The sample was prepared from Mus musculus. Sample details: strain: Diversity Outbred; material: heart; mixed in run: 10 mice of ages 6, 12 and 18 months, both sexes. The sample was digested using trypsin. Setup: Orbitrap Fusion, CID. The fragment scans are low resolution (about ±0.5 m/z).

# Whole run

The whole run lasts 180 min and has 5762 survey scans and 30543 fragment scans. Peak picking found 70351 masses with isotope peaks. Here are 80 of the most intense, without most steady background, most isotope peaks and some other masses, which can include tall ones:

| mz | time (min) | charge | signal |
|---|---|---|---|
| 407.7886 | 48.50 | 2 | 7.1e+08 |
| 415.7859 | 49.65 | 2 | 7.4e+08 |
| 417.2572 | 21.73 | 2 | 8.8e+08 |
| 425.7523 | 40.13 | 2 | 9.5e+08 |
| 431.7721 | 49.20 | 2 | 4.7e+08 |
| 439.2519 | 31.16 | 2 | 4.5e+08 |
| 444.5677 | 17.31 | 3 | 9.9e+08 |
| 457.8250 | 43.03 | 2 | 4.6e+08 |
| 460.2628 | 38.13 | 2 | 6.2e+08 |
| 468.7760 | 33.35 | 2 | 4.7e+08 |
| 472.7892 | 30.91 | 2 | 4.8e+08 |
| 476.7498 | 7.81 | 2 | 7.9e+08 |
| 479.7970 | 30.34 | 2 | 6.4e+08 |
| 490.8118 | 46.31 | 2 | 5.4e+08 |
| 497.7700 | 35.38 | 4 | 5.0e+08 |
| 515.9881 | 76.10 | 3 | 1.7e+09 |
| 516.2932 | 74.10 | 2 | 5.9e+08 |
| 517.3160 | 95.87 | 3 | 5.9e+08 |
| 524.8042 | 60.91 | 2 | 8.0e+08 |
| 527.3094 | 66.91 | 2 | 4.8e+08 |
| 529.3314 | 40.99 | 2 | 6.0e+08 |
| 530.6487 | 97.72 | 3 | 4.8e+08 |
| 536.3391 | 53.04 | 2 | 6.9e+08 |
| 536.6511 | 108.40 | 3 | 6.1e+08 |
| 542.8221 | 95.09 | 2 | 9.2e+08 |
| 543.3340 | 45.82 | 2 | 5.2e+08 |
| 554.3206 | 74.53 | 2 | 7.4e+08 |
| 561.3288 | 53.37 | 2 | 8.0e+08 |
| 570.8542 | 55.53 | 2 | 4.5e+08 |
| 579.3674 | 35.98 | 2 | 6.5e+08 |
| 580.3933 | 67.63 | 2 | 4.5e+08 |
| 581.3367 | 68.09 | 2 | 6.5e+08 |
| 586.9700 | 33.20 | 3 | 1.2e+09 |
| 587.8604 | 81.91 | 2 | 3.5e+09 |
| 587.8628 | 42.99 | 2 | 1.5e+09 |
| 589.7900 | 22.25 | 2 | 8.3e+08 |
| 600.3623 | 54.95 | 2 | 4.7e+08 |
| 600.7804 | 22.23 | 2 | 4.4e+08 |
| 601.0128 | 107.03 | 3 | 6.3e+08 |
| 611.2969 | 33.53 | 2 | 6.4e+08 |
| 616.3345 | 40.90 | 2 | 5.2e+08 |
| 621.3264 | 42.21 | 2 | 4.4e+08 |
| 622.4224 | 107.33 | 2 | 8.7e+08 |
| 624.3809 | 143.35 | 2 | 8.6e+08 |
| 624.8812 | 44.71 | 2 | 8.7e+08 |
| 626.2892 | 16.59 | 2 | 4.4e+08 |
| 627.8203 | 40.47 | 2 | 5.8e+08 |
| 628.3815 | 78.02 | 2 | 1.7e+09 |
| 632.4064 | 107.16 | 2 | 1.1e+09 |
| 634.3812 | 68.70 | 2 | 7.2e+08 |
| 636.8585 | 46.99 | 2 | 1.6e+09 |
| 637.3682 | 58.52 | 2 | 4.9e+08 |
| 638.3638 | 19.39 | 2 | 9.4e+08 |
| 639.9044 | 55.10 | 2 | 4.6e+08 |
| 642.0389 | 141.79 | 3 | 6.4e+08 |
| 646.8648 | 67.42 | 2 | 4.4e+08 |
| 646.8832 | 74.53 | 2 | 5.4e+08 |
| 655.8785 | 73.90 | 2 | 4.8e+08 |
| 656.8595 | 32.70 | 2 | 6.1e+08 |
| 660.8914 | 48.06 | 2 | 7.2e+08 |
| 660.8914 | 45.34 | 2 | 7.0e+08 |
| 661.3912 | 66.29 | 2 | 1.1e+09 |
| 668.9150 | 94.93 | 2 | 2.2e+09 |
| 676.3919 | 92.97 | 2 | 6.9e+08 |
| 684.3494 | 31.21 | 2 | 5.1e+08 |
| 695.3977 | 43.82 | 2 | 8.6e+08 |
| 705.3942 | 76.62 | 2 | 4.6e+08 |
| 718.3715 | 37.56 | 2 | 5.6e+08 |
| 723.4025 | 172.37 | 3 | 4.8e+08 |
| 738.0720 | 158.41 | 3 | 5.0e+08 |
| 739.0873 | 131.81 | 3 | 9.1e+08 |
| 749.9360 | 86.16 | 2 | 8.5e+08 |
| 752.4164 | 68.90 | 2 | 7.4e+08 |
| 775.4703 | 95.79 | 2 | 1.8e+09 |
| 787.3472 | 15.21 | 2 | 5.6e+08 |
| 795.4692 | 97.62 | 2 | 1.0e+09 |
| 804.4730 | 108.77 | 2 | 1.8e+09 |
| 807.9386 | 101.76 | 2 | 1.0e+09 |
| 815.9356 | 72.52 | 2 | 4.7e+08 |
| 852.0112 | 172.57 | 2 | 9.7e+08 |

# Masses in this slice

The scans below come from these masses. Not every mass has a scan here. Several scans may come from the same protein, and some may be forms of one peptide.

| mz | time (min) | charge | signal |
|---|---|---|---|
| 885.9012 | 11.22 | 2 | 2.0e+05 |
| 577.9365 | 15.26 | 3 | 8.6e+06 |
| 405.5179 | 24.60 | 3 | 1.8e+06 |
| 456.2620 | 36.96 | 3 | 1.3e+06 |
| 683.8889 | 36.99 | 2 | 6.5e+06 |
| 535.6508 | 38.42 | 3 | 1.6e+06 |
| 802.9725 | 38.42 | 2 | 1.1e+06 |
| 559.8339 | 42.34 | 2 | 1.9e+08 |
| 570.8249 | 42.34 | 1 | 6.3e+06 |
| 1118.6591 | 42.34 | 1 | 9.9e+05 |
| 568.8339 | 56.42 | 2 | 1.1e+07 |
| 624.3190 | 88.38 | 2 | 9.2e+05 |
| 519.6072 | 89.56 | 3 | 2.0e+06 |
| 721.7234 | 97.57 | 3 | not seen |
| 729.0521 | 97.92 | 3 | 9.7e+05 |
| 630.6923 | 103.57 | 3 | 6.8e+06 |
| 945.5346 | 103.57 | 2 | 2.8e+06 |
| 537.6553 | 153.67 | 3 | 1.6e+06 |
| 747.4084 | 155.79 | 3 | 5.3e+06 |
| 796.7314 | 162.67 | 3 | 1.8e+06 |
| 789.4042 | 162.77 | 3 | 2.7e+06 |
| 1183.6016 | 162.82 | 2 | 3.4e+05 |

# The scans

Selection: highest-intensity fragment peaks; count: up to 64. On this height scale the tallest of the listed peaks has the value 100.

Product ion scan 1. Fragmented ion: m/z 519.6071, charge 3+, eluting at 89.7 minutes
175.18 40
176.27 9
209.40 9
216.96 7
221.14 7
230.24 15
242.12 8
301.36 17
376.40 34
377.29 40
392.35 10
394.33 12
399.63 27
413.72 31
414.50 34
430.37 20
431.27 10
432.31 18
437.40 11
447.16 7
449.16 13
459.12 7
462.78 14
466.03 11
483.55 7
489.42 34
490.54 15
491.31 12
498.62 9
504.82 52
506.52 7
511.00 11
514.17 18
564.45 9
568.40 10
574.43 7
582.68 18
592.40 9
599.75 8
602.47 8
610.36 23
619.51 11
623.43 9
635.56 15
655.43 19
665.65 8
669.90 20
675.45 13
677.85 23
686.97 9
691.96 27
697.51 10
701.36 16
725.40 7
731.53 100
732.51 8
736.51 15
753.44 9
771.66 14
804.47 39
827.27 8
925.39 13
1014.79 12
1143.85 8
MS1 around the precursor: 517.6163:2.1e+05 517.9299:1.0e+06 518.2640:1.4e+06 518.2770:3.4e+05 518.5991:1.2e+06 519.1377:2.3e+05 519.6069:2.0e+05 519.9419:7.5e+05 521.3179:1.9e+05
Possible identities: no peptide assigned

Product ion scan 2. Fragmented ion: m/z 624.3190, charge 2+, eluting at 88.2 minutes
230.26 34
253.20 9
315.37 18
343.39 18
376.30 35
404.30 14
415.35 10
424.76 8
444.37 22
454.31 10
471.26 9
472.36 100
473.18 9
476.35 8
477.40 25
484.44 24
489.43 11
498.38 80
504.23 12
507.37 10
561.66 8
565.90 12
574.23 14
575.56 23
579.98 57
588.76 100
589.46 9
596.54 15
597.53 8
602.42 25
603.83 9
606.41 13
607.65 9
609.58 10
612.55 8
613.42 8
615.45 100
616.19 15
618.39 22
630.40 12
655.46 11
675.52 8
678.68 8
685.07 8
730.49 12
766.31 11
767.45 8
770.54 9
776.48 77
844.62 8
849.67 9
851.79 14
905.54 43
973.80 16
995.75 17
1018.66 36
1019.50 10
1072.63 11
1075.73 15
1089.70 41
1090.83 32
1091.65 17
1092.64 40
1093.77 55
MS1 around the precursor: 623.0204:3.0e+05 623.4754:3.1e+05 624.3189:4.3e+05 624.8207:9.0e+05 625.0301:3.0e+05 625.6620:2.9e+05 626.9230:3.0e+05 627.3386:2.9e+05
Possible identities:
1. (+229.16)-LEASITEYA with a sodium ion in place of a proton (+21.982 Da); the site is not settled: high, 90%
Ions assigned:
y2+	253.20
a1+	315.37
b1+	343.39
y3+	404.30
a2+	444.37
b2-H2O+	454.31
b2+	472.36
b2+ iso1	473.18
b4-H2O+	612.55
prec-H2O++	615.45
y5+	618.39
b4+	630.40
y7+	776.48
b6+	844.62
y8+	905.54
b7+	995.75

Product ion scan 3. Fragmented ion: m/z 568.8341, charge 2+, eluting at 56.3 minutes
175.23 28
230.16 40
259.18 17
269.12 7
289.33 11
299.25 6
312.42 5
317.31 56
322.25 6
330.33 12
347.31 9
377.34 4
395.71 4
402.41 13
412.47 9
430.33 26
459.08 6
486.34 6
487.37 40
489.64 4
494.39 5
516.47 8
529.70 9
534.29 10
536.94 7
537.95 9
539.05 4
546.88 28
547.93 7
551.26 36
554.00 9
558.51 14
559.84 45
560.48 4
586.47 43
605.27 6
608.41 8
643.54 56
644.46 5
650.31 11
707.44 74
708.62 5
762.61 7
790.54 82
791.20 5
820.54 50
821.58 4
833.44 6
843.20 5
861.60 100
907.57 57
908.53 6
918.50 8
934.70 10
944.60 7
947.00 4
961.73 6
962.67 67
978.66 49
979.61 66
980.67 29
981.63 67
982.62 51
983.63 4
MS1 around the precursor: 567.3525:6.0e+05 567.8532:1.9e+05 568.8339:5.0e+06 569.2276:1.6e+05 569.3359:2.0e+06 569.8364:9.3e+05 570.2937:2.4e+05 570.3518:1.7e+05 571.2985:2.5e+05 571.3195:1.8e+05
Possible identities:
1. (+229.16)-SLGVGFATR: very high, 99%
Ions assigned:
y1+	175.23
y2-NH3+	259.18
a1+	289.33
b1+	317.31
y3-NH3+	330.33
y3+	347.31
a2+	402.41
b2-H2O+	412.47
b2+	430.33
b3+	487.37
y4+	494.39
y5-NH3+	534.29
y5+	551.26
a4+	558.51
prec-H2O++	559.84
b4+	586.47
b5+	643.54
b5+ iso1	644.46
y6+	650.31
y7+	707.44
y7+ iso1	708.62
a6+	762.61
b6+	790.54
y8+	820.54
y8+ iso1	821.58
b7+	861.60
b8-H2O+	944.60
b8+	962.67

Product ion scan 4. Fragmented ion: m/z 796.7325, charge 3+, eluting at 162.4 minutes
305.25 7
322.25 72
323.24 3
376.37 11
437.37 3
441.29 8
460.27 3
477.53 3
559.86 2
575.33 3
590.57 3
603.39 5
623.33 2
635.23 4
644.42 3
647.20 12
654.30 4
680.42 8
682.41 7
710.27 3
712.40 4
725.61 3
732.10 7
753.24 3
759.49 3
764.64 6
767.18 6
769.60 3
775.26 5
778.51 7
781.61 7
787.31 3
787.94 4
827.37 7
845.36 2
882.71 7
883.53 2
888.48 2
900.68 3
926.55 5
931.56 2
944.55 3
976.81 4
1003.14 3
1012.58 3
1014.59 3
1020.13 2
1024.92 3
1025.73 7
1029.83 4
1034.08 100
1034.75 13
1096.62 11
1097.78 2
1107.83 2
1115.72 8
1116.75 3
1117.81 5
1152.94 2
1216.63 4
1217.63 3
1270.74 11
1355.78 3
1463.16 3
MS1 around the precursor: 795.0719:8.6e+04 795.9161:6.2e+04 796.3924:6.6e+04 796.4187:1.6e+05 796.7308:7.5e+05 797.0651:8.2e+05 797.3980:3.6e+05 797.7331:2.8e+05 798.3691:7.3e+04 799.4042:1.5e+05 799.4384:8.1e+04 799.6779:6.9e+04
Possible identities:
1. (+229.16)-TGPQVGLC(+57.02)LDAVVFGGEDFR with a sodium ion in place of a proton (+21.982 Da); the site is not settled: high, 90%
Ions assigned:
y2-NH3+	305.25
y2+	322.25
b6-H2O++	376.37
y3+	437.37
y5+	623.33
b10++	647.20
y6+	680.42
b11++	682.41
b12++	732.10
b6+	769.60
b13++	781.61
b7+	882.71
y16++	888.48
y8+	926.55
y19++	1029.83
b18++	1034.08
y10+	1096.62
y10+ iso1	1097.78
b19++	1107.83
y11-NH3+	1216.63
y11-NH3+ iso1	1217.63

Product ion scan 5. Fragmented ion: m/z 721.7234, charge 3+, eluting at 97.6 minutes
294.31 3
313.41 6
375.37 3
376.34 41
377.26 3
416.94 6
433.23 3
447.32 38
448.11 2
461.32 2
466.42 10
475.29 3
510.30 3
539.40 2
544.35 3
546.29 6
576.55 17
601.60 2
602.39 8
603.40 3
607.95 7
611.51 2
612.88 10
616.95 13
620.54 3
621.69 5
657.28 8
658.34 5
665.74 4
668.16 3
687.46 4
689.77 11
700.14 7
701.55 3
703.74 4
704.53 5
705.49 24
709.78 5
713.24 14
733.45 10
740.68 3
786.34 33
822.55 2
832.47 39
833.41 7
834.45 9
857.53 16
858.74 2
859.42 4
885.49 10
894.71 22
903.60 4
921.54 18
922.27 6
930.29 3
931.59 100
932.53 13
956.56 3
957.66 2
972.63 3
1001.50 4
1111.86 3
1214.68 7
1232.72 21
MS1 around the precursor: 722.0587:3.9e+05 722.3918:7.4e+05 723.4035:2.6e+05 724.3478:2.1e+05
Possible identities:
1. (+229.16)-GESVMVVPTLSEEEAK(+229.16): very high, 99%
Ions assigned:
y1+	376.34
y1+ iso1	377.26
y2+	447.32
y6++	461.32
b7++	466.42
a3+	475.29
y3+	576.55
b4+	602.39
b4+ iso1	603.40
b10-H2O++	612.88
y9++	616.95
y4-H2O+	687.46
y4+	705.49
b5+	733.45
b6+	832.47
b6+ iso1	833.41
y5+	834.45
b15-H2O++	885.49
b15++	894.71
y6+	921.54
b7+	931.59
b7+ iso1	932.53
y9+	1232.72

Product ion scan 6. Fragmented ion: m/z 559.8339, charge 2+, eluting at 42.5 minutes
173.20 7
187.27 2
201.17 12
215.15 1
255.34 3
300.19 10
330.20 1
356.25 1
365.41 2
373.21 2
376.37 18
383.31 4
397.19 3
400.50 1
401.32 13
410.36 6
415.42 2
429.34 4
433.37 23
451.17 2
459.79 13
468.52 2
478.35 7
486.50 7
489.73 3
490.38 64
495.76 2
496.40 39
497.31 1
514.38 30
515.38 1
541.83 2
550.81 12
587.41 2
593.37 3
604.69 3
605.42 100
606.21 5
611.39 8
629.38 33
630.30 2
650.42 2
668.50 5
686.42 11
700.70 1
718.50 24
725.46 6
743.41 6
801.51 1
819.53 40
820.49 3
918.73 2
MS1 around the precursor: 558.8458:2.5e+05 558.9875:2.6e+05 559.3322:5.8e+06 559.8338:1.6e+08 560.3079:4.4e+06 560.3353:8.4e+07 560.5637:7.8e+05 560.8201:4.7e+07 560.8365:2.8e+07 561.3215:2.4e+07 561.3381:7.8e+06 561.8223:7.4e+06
Possible identities:
1. SLVTLDGGK(+229.16): very high, 99%
Ions assigned:
a2+	173.20
b2+	201.17
b3+	300.19
y1+	376.37
b4-H2O+	383.31
b4+	401.32
y6++	410.36
y2+	433.37
y7++	459.79
y3+	490.38
b5-H2O+	496.40
b5-H2O+ iso1	497.31
b5+	514.38
b5+ iso1	515.38
prec-H2O++	550.81
y4-H2O+	587.41
y4+	605.42
b6-H2O+	611.39
b6+	629.38
b6+ iso1	630.30
b7-H2O+	668.50
b7+	686.42
y5+	718.50
b8-H2O+	725.46
b8+	743.41
y6+	819.53
y6+ iso1	820.49

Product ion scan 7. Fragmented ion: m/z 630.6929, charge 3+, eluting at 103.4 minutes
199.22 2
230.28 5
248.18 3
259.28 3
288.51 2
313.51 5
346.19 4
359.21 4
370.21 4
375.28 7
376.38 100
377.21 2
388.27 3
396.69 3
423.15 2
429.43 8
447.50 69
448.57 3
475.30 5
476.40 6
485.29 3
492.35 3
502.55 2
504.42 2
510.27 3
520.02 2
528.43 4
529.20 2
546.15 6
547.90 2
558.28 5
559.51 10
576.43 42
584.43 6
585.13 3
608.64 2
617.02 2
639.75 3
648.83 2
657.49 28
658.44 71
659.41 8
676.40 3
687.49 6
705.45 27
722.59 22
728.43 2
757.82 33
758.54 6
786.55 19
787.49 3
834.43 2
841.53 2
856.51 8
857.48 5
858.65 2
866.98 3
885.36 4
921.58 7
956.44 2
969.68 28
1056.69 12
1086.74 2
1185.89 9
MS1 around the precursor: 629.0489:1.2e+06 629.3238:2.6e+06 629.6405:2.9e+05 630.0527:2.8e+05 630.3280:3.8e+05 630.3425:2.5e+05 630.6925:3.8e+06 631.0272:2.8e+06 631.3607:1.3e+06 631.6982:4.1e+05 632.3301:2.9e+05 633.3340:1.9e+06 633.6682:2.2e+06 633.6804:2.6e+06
Compared with scan 5, this peptide measures about 273.09 Da lighter. The peaks in common include that scan's y1+, y2+, y3+, y4+, y5+, y6+ and y9++. Shifted by that mass, divided by the ion's charge: scan 5's b7+ to 658.44 (b4+ here), b15++ to 757.82 (b12++ here).
Possible identities:
1. (+229.16)-VMVVPTLSEEEAK(+229.16): very high, 99%
Ions assigned:
y1+	376.38
y1+ iso1	377.21
y2+	447.50
y2+ iso1	448.57
b7-H2O++	476.40
b3+ or y8-H2O++	559.51
y3+	576.43
b9-H2O++	584.43
y9++	617.02
y10-H2O++	657.49
b4+	658.44
b4+ iso1	659.41
y4-H2O+	687.49
y4+	705.45
b11++	722.59
b12++	757.82
y5+	834.43
b6+	856.51
b6+ iso1	857.48
y6+	921.58
b7+	969.68
b8+	1056.69
b9+	1185.89

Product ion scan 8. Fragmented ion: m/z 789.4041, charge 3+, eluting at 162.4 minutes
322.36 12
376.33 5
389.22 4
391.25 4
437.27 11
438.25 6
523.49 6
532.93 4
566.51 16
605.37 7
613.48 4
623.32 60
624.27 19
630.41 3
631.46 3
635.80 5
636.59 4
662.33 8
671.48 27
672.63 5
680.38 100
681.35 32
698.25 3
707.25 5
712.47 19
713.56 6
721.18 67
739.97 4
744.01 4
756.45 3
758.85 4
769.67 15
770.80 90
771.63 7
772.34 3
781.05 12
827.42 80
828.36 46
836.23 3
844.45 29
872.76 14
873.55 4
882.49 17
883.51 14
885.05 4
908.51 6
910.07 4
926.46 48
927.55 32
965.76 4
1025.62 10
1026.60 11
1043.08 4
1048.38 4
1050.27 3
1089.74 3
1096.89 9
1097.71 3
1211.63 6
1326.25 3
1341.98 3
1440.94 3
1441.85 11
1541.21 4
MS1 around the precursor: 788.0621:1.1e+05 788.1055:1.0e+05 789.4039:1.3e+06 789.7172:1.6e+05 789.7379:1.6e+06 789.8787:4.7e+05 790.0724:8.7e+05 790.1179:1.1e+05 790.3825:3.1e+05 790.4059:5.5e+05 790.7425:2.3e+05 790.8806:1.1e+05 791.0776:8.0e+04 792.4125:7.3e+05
Against scan 4, this peptide measures about 21.99 Da lighter. Recurring here: that scan's b6+, b7+, y2+, y3+, y5+, y6+ and y8+. Shifted by that mass, divided by the ion's charge: scan 4's b11++ to 671.48, b12++ to 721.18, b13++ to 770.80, b19++ to 1096.89.
Possible identities:
1. (+229.16)-TGPQVGLC(+57.02)LDAVVFGGEDFR: very high, 99%
Ions assigned:
y2+	322.36
y3+	437.27
y4+	566.51
y5-H2O+	605.37
b4+	613.48
y5+	623.32
y5+ iso1	624.27
y6-H2O+ or b11-H2O++	662.33
b11++	671.48
y6+	680.38
y6+ iso1	681.35
b5+	712.47
b5+ iso1	713.56
b12++	721.18
b6+	769.67
b13++	770.80
y7+	827.42
y7+ iso1	828.36
b14++	844.45
b15++	872.76
b7+	882.49
y8-H2O+	908.51
y8+	926.46
y8+ iso1	927.55
b17++	965.76
y9+ or b8-NH3+	1025.62
b19++	1096.89
y11+	1211.63
b12+	1440.94

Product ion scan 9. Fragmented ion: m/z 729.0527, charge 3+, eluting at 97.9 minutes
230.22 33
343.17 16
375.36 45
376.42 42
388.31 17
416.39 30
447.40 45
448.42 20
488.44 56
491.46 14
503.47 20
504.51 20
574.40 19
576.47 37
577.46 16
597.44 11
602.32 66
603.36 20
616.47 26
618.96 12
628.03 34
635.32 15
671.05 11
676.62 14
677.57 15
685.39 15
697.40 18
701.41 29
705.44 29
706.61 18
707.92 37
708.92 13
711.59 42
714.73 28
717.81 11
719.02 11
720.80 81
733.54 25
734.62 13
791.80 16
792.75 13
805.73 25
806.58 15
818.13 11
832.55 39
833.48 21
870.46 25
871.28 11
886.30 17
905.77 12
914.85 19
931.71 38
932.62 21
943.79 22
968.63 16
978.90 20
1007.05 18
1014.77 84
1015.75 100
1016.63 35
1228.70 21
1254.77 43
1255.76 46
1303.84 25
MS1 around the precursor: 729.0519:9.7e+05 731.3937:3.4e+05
Against scan 5, this peptide measures about 21.99 Da heavier. Shared peaks include scan 5's b4+, b5+, b6+, b7+, y1+, y2+, y3+ and y4+. Moved by the same mass, divided by the ion's charge: that scan's b15++ to 905.77, y9+ to 1254.77, y9++ to 628.03.
Possible identities:
1. (+229.16)-GESVMVVPTLSEEEAK(+229.16) with a sodium ion in place of a proton (+21.982 Da); the site is not settled: high, 90%
Ions assigned:
y1+	376.42
a2+	388.31
b2+	416.39
y2+	447.40
b3+	503.47
a4+	574.40
y3+	576.47
y3+ iso1	577.46
b4+	602.32
b4+ iso1	603.36
y9-H2O++	618.96
y9++	628.03
y10++	677.57
y4+	705.44
b5+	733.54
b5+ iso1	734.62
b13++	805.73
b6+	832.55
b6+ iso1	833.48
b15++	905.77
b7+	931.71
b7+ iso1	932.62
y9+	1254.77

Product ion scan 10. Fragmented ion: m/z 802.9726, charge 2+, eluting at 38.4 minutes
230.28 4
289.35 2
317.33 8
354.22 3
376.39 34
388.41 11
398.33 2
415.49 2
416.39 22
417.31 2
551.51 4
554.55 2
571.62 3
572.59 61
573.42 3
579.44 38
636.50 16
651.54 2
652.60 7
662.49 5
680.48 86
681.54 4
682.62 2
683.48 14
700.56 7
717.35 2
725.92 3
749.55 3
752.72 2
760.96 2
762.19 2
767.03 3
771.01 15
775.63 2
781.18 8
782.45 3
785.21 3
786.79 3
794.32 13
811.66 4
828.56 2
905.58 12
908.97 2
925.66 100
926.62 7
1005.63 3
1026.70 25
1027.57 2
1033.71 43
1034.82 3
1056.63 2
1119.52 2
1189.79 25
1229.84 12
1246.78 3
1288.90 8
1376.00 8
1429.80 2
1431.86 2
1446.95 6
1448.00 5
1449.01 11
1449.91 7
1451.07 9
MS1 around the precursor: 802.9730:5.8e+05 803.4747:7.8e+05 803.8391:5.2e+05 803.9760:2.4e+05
Possible identities:
1. (+229.16)-SVYTPQQPVK(+229.16): very high, 99%
Ions assigned:
a1+	289.35
b1+	317.33
y1+	376.39
a2+	388.41
b2-H2O+	398.33
b2+	416.39
b2+ iso1	417.31
a3+	551.51
y3-H2O+	554.55
y3+	572.59
y3+ iso1	573.42
b3+	579.44
a4+	652.60
b4-H2O+	662.49
b4+	680.48
b4+ iso1	681.54
y4-NH3+	683.48
y4+	700.56
a5+	749.55
prec-H2O++	794.32
y5-NH3+	811.66
y5+	828.56
b6+	905.58
y6+	925.66
y6+ iso1	926.62
a7+	1005.63
y7+	1026.70
y7+ iso1	1027.57
b7+	1033.71
b7+ iso1	1034.82
y8+	1189.79
b9+	1229.84
y9+	1288.90

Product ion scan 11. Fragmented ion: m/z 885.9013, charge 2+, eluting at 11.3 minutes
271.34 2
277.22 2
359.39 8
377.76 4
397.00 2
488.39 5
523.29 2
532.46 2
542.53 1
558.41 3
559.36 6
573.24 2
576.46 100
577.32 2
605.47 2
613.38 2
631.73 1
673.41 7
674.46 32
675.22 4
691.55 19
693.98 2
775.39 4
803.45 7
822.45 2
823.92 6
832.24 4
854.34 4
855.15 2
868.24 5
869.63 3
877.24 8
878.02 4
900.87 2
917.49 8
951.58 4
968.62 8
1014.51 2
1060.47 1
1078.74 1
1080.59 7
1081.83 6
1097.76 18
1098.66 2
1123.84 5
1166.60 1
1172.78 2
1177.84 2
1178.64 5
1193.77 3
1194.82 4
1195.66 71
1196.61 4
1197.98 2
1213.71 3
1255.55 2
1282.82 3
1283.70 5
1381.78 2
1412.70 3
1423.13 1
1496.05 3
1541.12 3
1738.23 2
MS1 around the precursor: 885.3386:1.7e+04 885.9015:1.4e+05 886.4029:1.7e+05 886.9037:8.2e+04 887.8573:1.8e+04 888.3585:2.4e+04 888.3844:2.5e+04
Possible identities:
1. (+229.16)-EEADENYN(+0.98)SVNTR: very high, 98%
Ions assigned:
b1+	359.39
b2+	488.39
y5-H2O+	558.41
y5+	576.46
y5+ iso1	577.32
y6-H2O+	673.41
b4+	674.46
y6+	691.55
b5+	803.45
prec-H2O++	877.24
b6+	917.49
y8-NH3+	951.58
y8+	968.62
y9+	1097.76
y9+ iso1	1098.66
b8-NH3+	1178.64
b8+	1195.66
b8+ iso1	1196.61
y11+	1283.70
b10+	1381.78
y12+	1412.70

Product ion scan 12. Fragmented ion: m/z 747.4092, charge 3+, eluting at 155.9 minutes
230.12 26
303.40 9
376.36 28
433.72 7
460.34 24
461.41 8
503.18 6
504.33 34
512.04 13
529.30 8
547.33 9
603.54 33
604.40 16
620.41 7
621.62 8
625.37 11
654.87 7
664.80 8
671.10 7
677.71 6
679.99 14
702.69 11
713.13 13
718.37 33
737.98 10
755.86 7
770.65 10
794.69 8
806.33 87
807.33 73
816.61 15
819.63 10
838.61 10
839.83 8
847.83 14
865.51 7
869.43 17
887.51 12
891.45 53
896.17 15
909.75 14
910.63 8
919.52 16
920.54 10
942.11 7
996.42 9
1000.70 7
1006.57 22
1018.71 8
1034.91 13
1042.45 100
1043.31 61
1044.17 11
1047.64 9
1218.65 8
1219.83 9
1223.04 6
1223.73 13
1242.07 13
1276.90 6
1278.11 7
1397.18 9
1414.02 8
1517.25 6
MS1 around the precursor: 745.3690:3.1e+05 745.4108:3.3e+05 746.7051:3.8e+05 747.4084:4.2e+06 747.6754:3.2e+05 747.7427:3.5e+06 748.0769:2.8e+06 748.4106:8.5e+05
Possible identities: no peptide assigned

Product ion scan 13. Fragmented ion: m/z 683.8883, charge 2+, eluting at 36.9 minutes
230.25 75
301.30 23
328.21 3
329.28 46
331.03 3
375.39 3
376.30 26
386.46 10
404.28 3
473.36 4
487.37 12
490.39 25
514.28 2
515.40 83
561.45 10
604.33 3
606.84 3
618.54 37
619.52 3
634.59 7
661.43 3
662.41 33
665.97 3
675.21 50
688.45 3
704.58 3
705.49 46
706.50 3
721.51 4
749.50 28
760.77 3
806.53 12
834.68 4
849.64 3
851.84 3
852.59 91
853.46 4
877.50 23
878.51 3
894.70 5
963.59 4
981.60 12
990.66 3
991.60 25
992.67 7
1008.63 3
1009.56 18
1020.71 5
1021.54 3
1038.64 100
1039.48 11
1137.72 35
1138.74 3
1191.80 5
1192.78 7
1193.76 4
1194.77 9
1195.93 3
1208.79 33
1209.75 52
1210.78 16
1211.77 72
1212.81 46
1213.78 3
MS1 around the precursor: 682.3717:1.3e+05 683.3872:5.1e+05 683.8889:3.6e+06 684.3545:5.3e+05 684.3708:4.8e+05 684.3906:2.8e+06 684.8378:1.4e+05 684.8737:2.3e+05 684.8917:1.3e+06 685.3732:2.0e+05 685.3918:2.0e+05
Possible identities:
1. (+229.16)-VGEFSGANK(+229.16): very high, 99%
Ions assigned:
a1+	301.30
b1+	329.28
y1+	376.30
b2+	386.46
y2-NH3+	473.36
a3+	487.37
y2+	490.39
b3+	515.40
y3+	561.45
y4+	618.54
y4+ iso1	619.52
b4+	662.41
prec-H2O++	675.21
y5-NH3+	688.45
y5+	705.49
y5+ iso1	706.50
a5+	721.51
b5+	749.50
b6+	806.53
y6-H2O+	834.68
a7+	849.64
y6+	852.59
y6+ iso1	853.46
b7+	877.50
b7+ iso1	878.51
y7+	981.60
b8+	991.60
b8+ iso1	992.67
y8-H2O+	1020.71
y8+	1038.64
y8+ iso1	1039.48

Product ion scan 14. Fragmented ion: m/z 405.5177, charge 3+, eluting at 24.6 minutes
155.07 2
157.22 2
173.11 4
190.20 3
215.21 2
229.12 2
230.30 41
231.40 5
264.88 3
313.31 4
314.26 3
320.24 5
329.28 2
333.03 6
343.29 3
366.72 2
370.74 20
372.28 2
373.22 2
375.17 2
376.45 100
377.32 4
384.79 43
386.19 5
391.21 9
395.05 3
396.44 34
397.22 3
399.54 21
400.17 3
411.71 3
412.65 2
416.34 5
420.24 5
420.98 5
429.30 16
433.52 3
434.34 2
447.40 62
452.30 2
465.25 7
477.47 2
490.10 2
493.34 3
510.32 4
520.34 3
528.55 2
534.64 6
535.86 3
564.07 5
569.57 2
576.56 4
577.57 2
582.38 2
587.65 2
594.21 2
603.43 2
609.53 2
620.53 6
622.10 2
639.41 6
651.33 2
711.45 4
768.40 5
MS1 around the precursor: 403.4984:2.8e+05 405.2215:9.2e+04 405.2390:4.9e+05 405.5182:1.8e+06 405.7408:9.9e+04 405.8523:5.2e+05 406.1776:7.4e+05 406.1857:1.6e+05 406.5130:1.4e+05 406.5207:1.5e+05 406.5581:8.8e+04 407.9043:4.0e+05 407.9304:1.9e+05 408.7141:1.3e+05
Possible identities: no peptide assigned

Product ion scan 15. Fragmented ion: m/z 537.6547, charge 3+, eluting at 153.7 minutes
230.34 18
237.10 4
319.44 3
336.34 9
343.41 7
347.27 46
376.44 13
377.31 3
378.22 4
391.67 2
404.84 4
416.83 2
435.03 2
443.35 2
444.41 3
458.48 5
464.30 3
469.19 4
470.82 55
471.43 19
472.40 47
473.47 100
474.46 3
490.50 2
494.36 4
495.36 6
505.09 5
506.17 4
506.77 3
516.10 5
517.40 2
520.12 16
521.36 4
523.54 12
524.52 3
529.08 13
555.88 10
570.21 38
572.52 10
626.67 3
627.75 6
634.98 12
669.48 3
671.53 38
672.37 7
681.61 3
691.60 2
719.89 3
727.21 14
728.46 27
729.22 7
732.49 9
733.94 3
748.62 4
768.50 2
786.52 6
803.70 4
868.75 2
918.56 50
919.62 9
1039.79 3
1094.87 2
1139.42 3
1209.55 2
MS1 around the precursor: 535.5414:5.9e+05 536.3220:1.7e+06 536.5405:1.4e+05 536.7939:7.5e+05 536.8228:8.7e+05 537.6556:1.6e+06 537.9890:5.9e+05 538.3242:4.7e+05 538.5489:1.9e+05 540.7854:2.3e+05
Possible identities:
1. (+229.16)-IELFADVVPK(+229.16) + a sodium ion in place of a proton (+21.982 Da) (site open): high, 90%
Ions assigned:
y4++	336.34
b1+	343.41
y1+	376.44
y1+ iso1	377.31
y5++	404.84
a2+	444.41
b6++	470.82
b2+	472.40
y2+	473.47
y2+ iso1	474.46
b8++ or y8++	570.21
y3+	572.52
y9++	634.98
y4+	671.53
y4+ iso1	672.37
b4+	732.49
b5+	803.70
b7+	1039.79

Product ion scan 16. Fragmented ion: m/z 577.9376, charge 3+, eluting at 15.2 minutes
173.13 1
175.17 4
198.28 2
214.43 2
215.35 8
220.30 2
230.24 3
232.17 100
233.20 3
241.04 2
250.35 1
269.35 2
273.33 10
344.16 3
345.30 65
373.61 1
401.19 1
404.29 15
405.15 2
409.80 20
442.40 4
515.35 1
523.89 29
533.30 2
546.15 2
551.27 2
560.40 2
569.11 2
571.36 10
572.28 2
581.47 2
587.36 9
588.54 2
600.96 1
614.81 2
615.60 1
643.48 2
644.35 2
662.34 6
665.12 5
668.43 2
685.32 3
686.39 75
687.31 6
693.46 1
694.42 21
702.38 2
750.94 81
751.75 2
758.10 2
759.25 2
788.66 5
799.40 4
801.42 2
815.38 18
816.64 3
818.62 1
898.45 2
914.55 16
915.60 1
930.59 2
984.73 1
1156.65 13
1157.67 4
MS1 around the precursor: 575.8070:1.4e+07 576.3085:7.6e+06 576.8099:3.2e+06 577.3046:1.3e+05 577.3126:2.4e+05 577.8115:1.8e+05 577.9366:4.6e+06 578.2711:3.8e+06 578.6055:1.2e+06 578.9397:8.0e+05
Possible identities:
1. (+229.16)-DPEDLDREEGN(+0.98)GR: very high, 99%
Ions assigned:
y1+	175.17
y2+	232.17
b1+	345.30
y4+	404.29
y4+ iso1	405.15
y7++	409.80
b2+	442.40
y9++	523.89
y5+	533.30
b3+	571.36
b3+ iso1	572.28
y6-H2O+	644.35
y6+	662.34
b9++	665.12
y12-H2O++	685.32
b4+	686.39
b4+ iso1	687.31
y12++	694.42
b11++	750.94
b5+	799.40
y7-NH3+	801.42
b6+	914.55
b6+ iso1	915.60

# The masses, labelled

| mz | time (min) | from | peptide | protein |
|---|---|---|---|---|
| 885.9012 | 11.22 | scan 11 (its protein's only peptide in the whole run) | (+229.16)-EEADENYN(+0.98)SVNTR | Stx4 (rests on one peptide) |
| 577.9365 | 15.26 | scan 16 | (+229.16)-DPEDLDREEGN(+0.98)GR | Nexn |
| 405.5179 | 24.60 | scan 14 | no label | - |
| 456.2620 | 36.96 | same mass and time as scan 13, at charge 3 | (+229.16)-VGEFSGANK(+229.16) | Txn |
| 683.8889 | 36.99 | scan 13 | (+229.16)-VGEFSGANK(+229.16) | Txn |
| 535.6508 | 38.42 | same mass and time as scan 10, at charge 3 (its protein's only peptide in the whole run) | (+229.16)-SVYTPQQPVK(+229.16) | Expressed sequence AI182371 (A2AS37) (rests on one peptide) |
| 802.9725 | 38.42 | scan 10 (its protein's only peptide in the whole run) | (+229.16)-SVYTPQQPVK(+229.16) | Expressed sequence AI182371 (A2AS37) (rests on one peptide) |
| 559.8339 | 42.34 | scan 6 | SLVTLDGGK(+229.16) | Fabp3 |
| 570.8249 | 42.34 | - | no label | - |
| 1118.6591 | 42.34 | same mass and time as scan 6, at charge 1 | SLVTLDGGK(+229.16) | Fabp3 |
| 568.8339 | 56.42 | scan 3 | (+229.16)-SLGVGFATR | Fabp3 |
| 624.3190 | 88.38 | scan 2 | (+229.16)-LEASITEYA with a sodium ion in place of a proton (+21.982 Da); the site is not settled | Txn |
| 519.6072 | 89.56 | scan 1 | no label | - |
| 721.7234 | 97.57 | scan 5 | (+229.16)-GESVMVVPTLSEEEAK(+229.16) | Prdx6 |
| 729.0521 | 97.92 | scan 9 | (+229.16)-GESVMVVPTLSEEEAK(+229.16) with a sodium ion in place of a proton (+21.982 Da); the site is not settled | Prdx6 |
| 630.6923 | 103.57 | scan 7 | (+229.16)-VMVVPTLSEEEAK(+229.16) | Prdx6 |
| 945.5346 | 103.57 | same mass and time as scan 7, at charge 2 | (+229.16)-VMVVPTLSEEEAK(+229.16) | Prdx6 |
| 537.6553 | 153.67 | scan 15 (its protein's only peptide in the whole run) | (+229.16)-IELFADVVPK(+229.16) plus a sodium ion in place of a proton (+21.982 Da), site not determined | Ppih (rests on one peptide) |
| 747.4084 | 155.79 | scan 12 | no label | - |
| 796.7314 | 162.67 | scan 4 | (+229.16)-TGPQVGLC(+57.02)LDAVVFGGEDFR, carrying a sodium ion in place of a proton (+21.982 Da) at an undetermined site | Clybl |
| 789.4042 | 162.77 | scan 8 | (+229.16)-TGPQVGLC(+57.02)LDAVVFGGEDFR | Clybl |
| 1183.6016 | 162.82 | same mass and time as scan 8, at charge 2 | (+229.16)-TGPQVGLC(+57.02)LDAVVFGGEDFR | Clybl |

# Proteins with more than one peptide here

- Scans 2 and 13: 2 peptides of Thioredoxin (Txn, P10639). These scans cover residues 86-94 and 97-105 of its 105 residues.
- Scans 3 and 6: 2 peptides of Fatty acid-binding protein, heart (Fabp3, P11404). These scans cover residues 23-31 and 83-91 of its 133 residues.
- Scans 5, 7 and 9: 2 peptides of Peroxiredoxin-6 (Prdx6, O08709). These scans cover residues 184-199 of its 224 residues.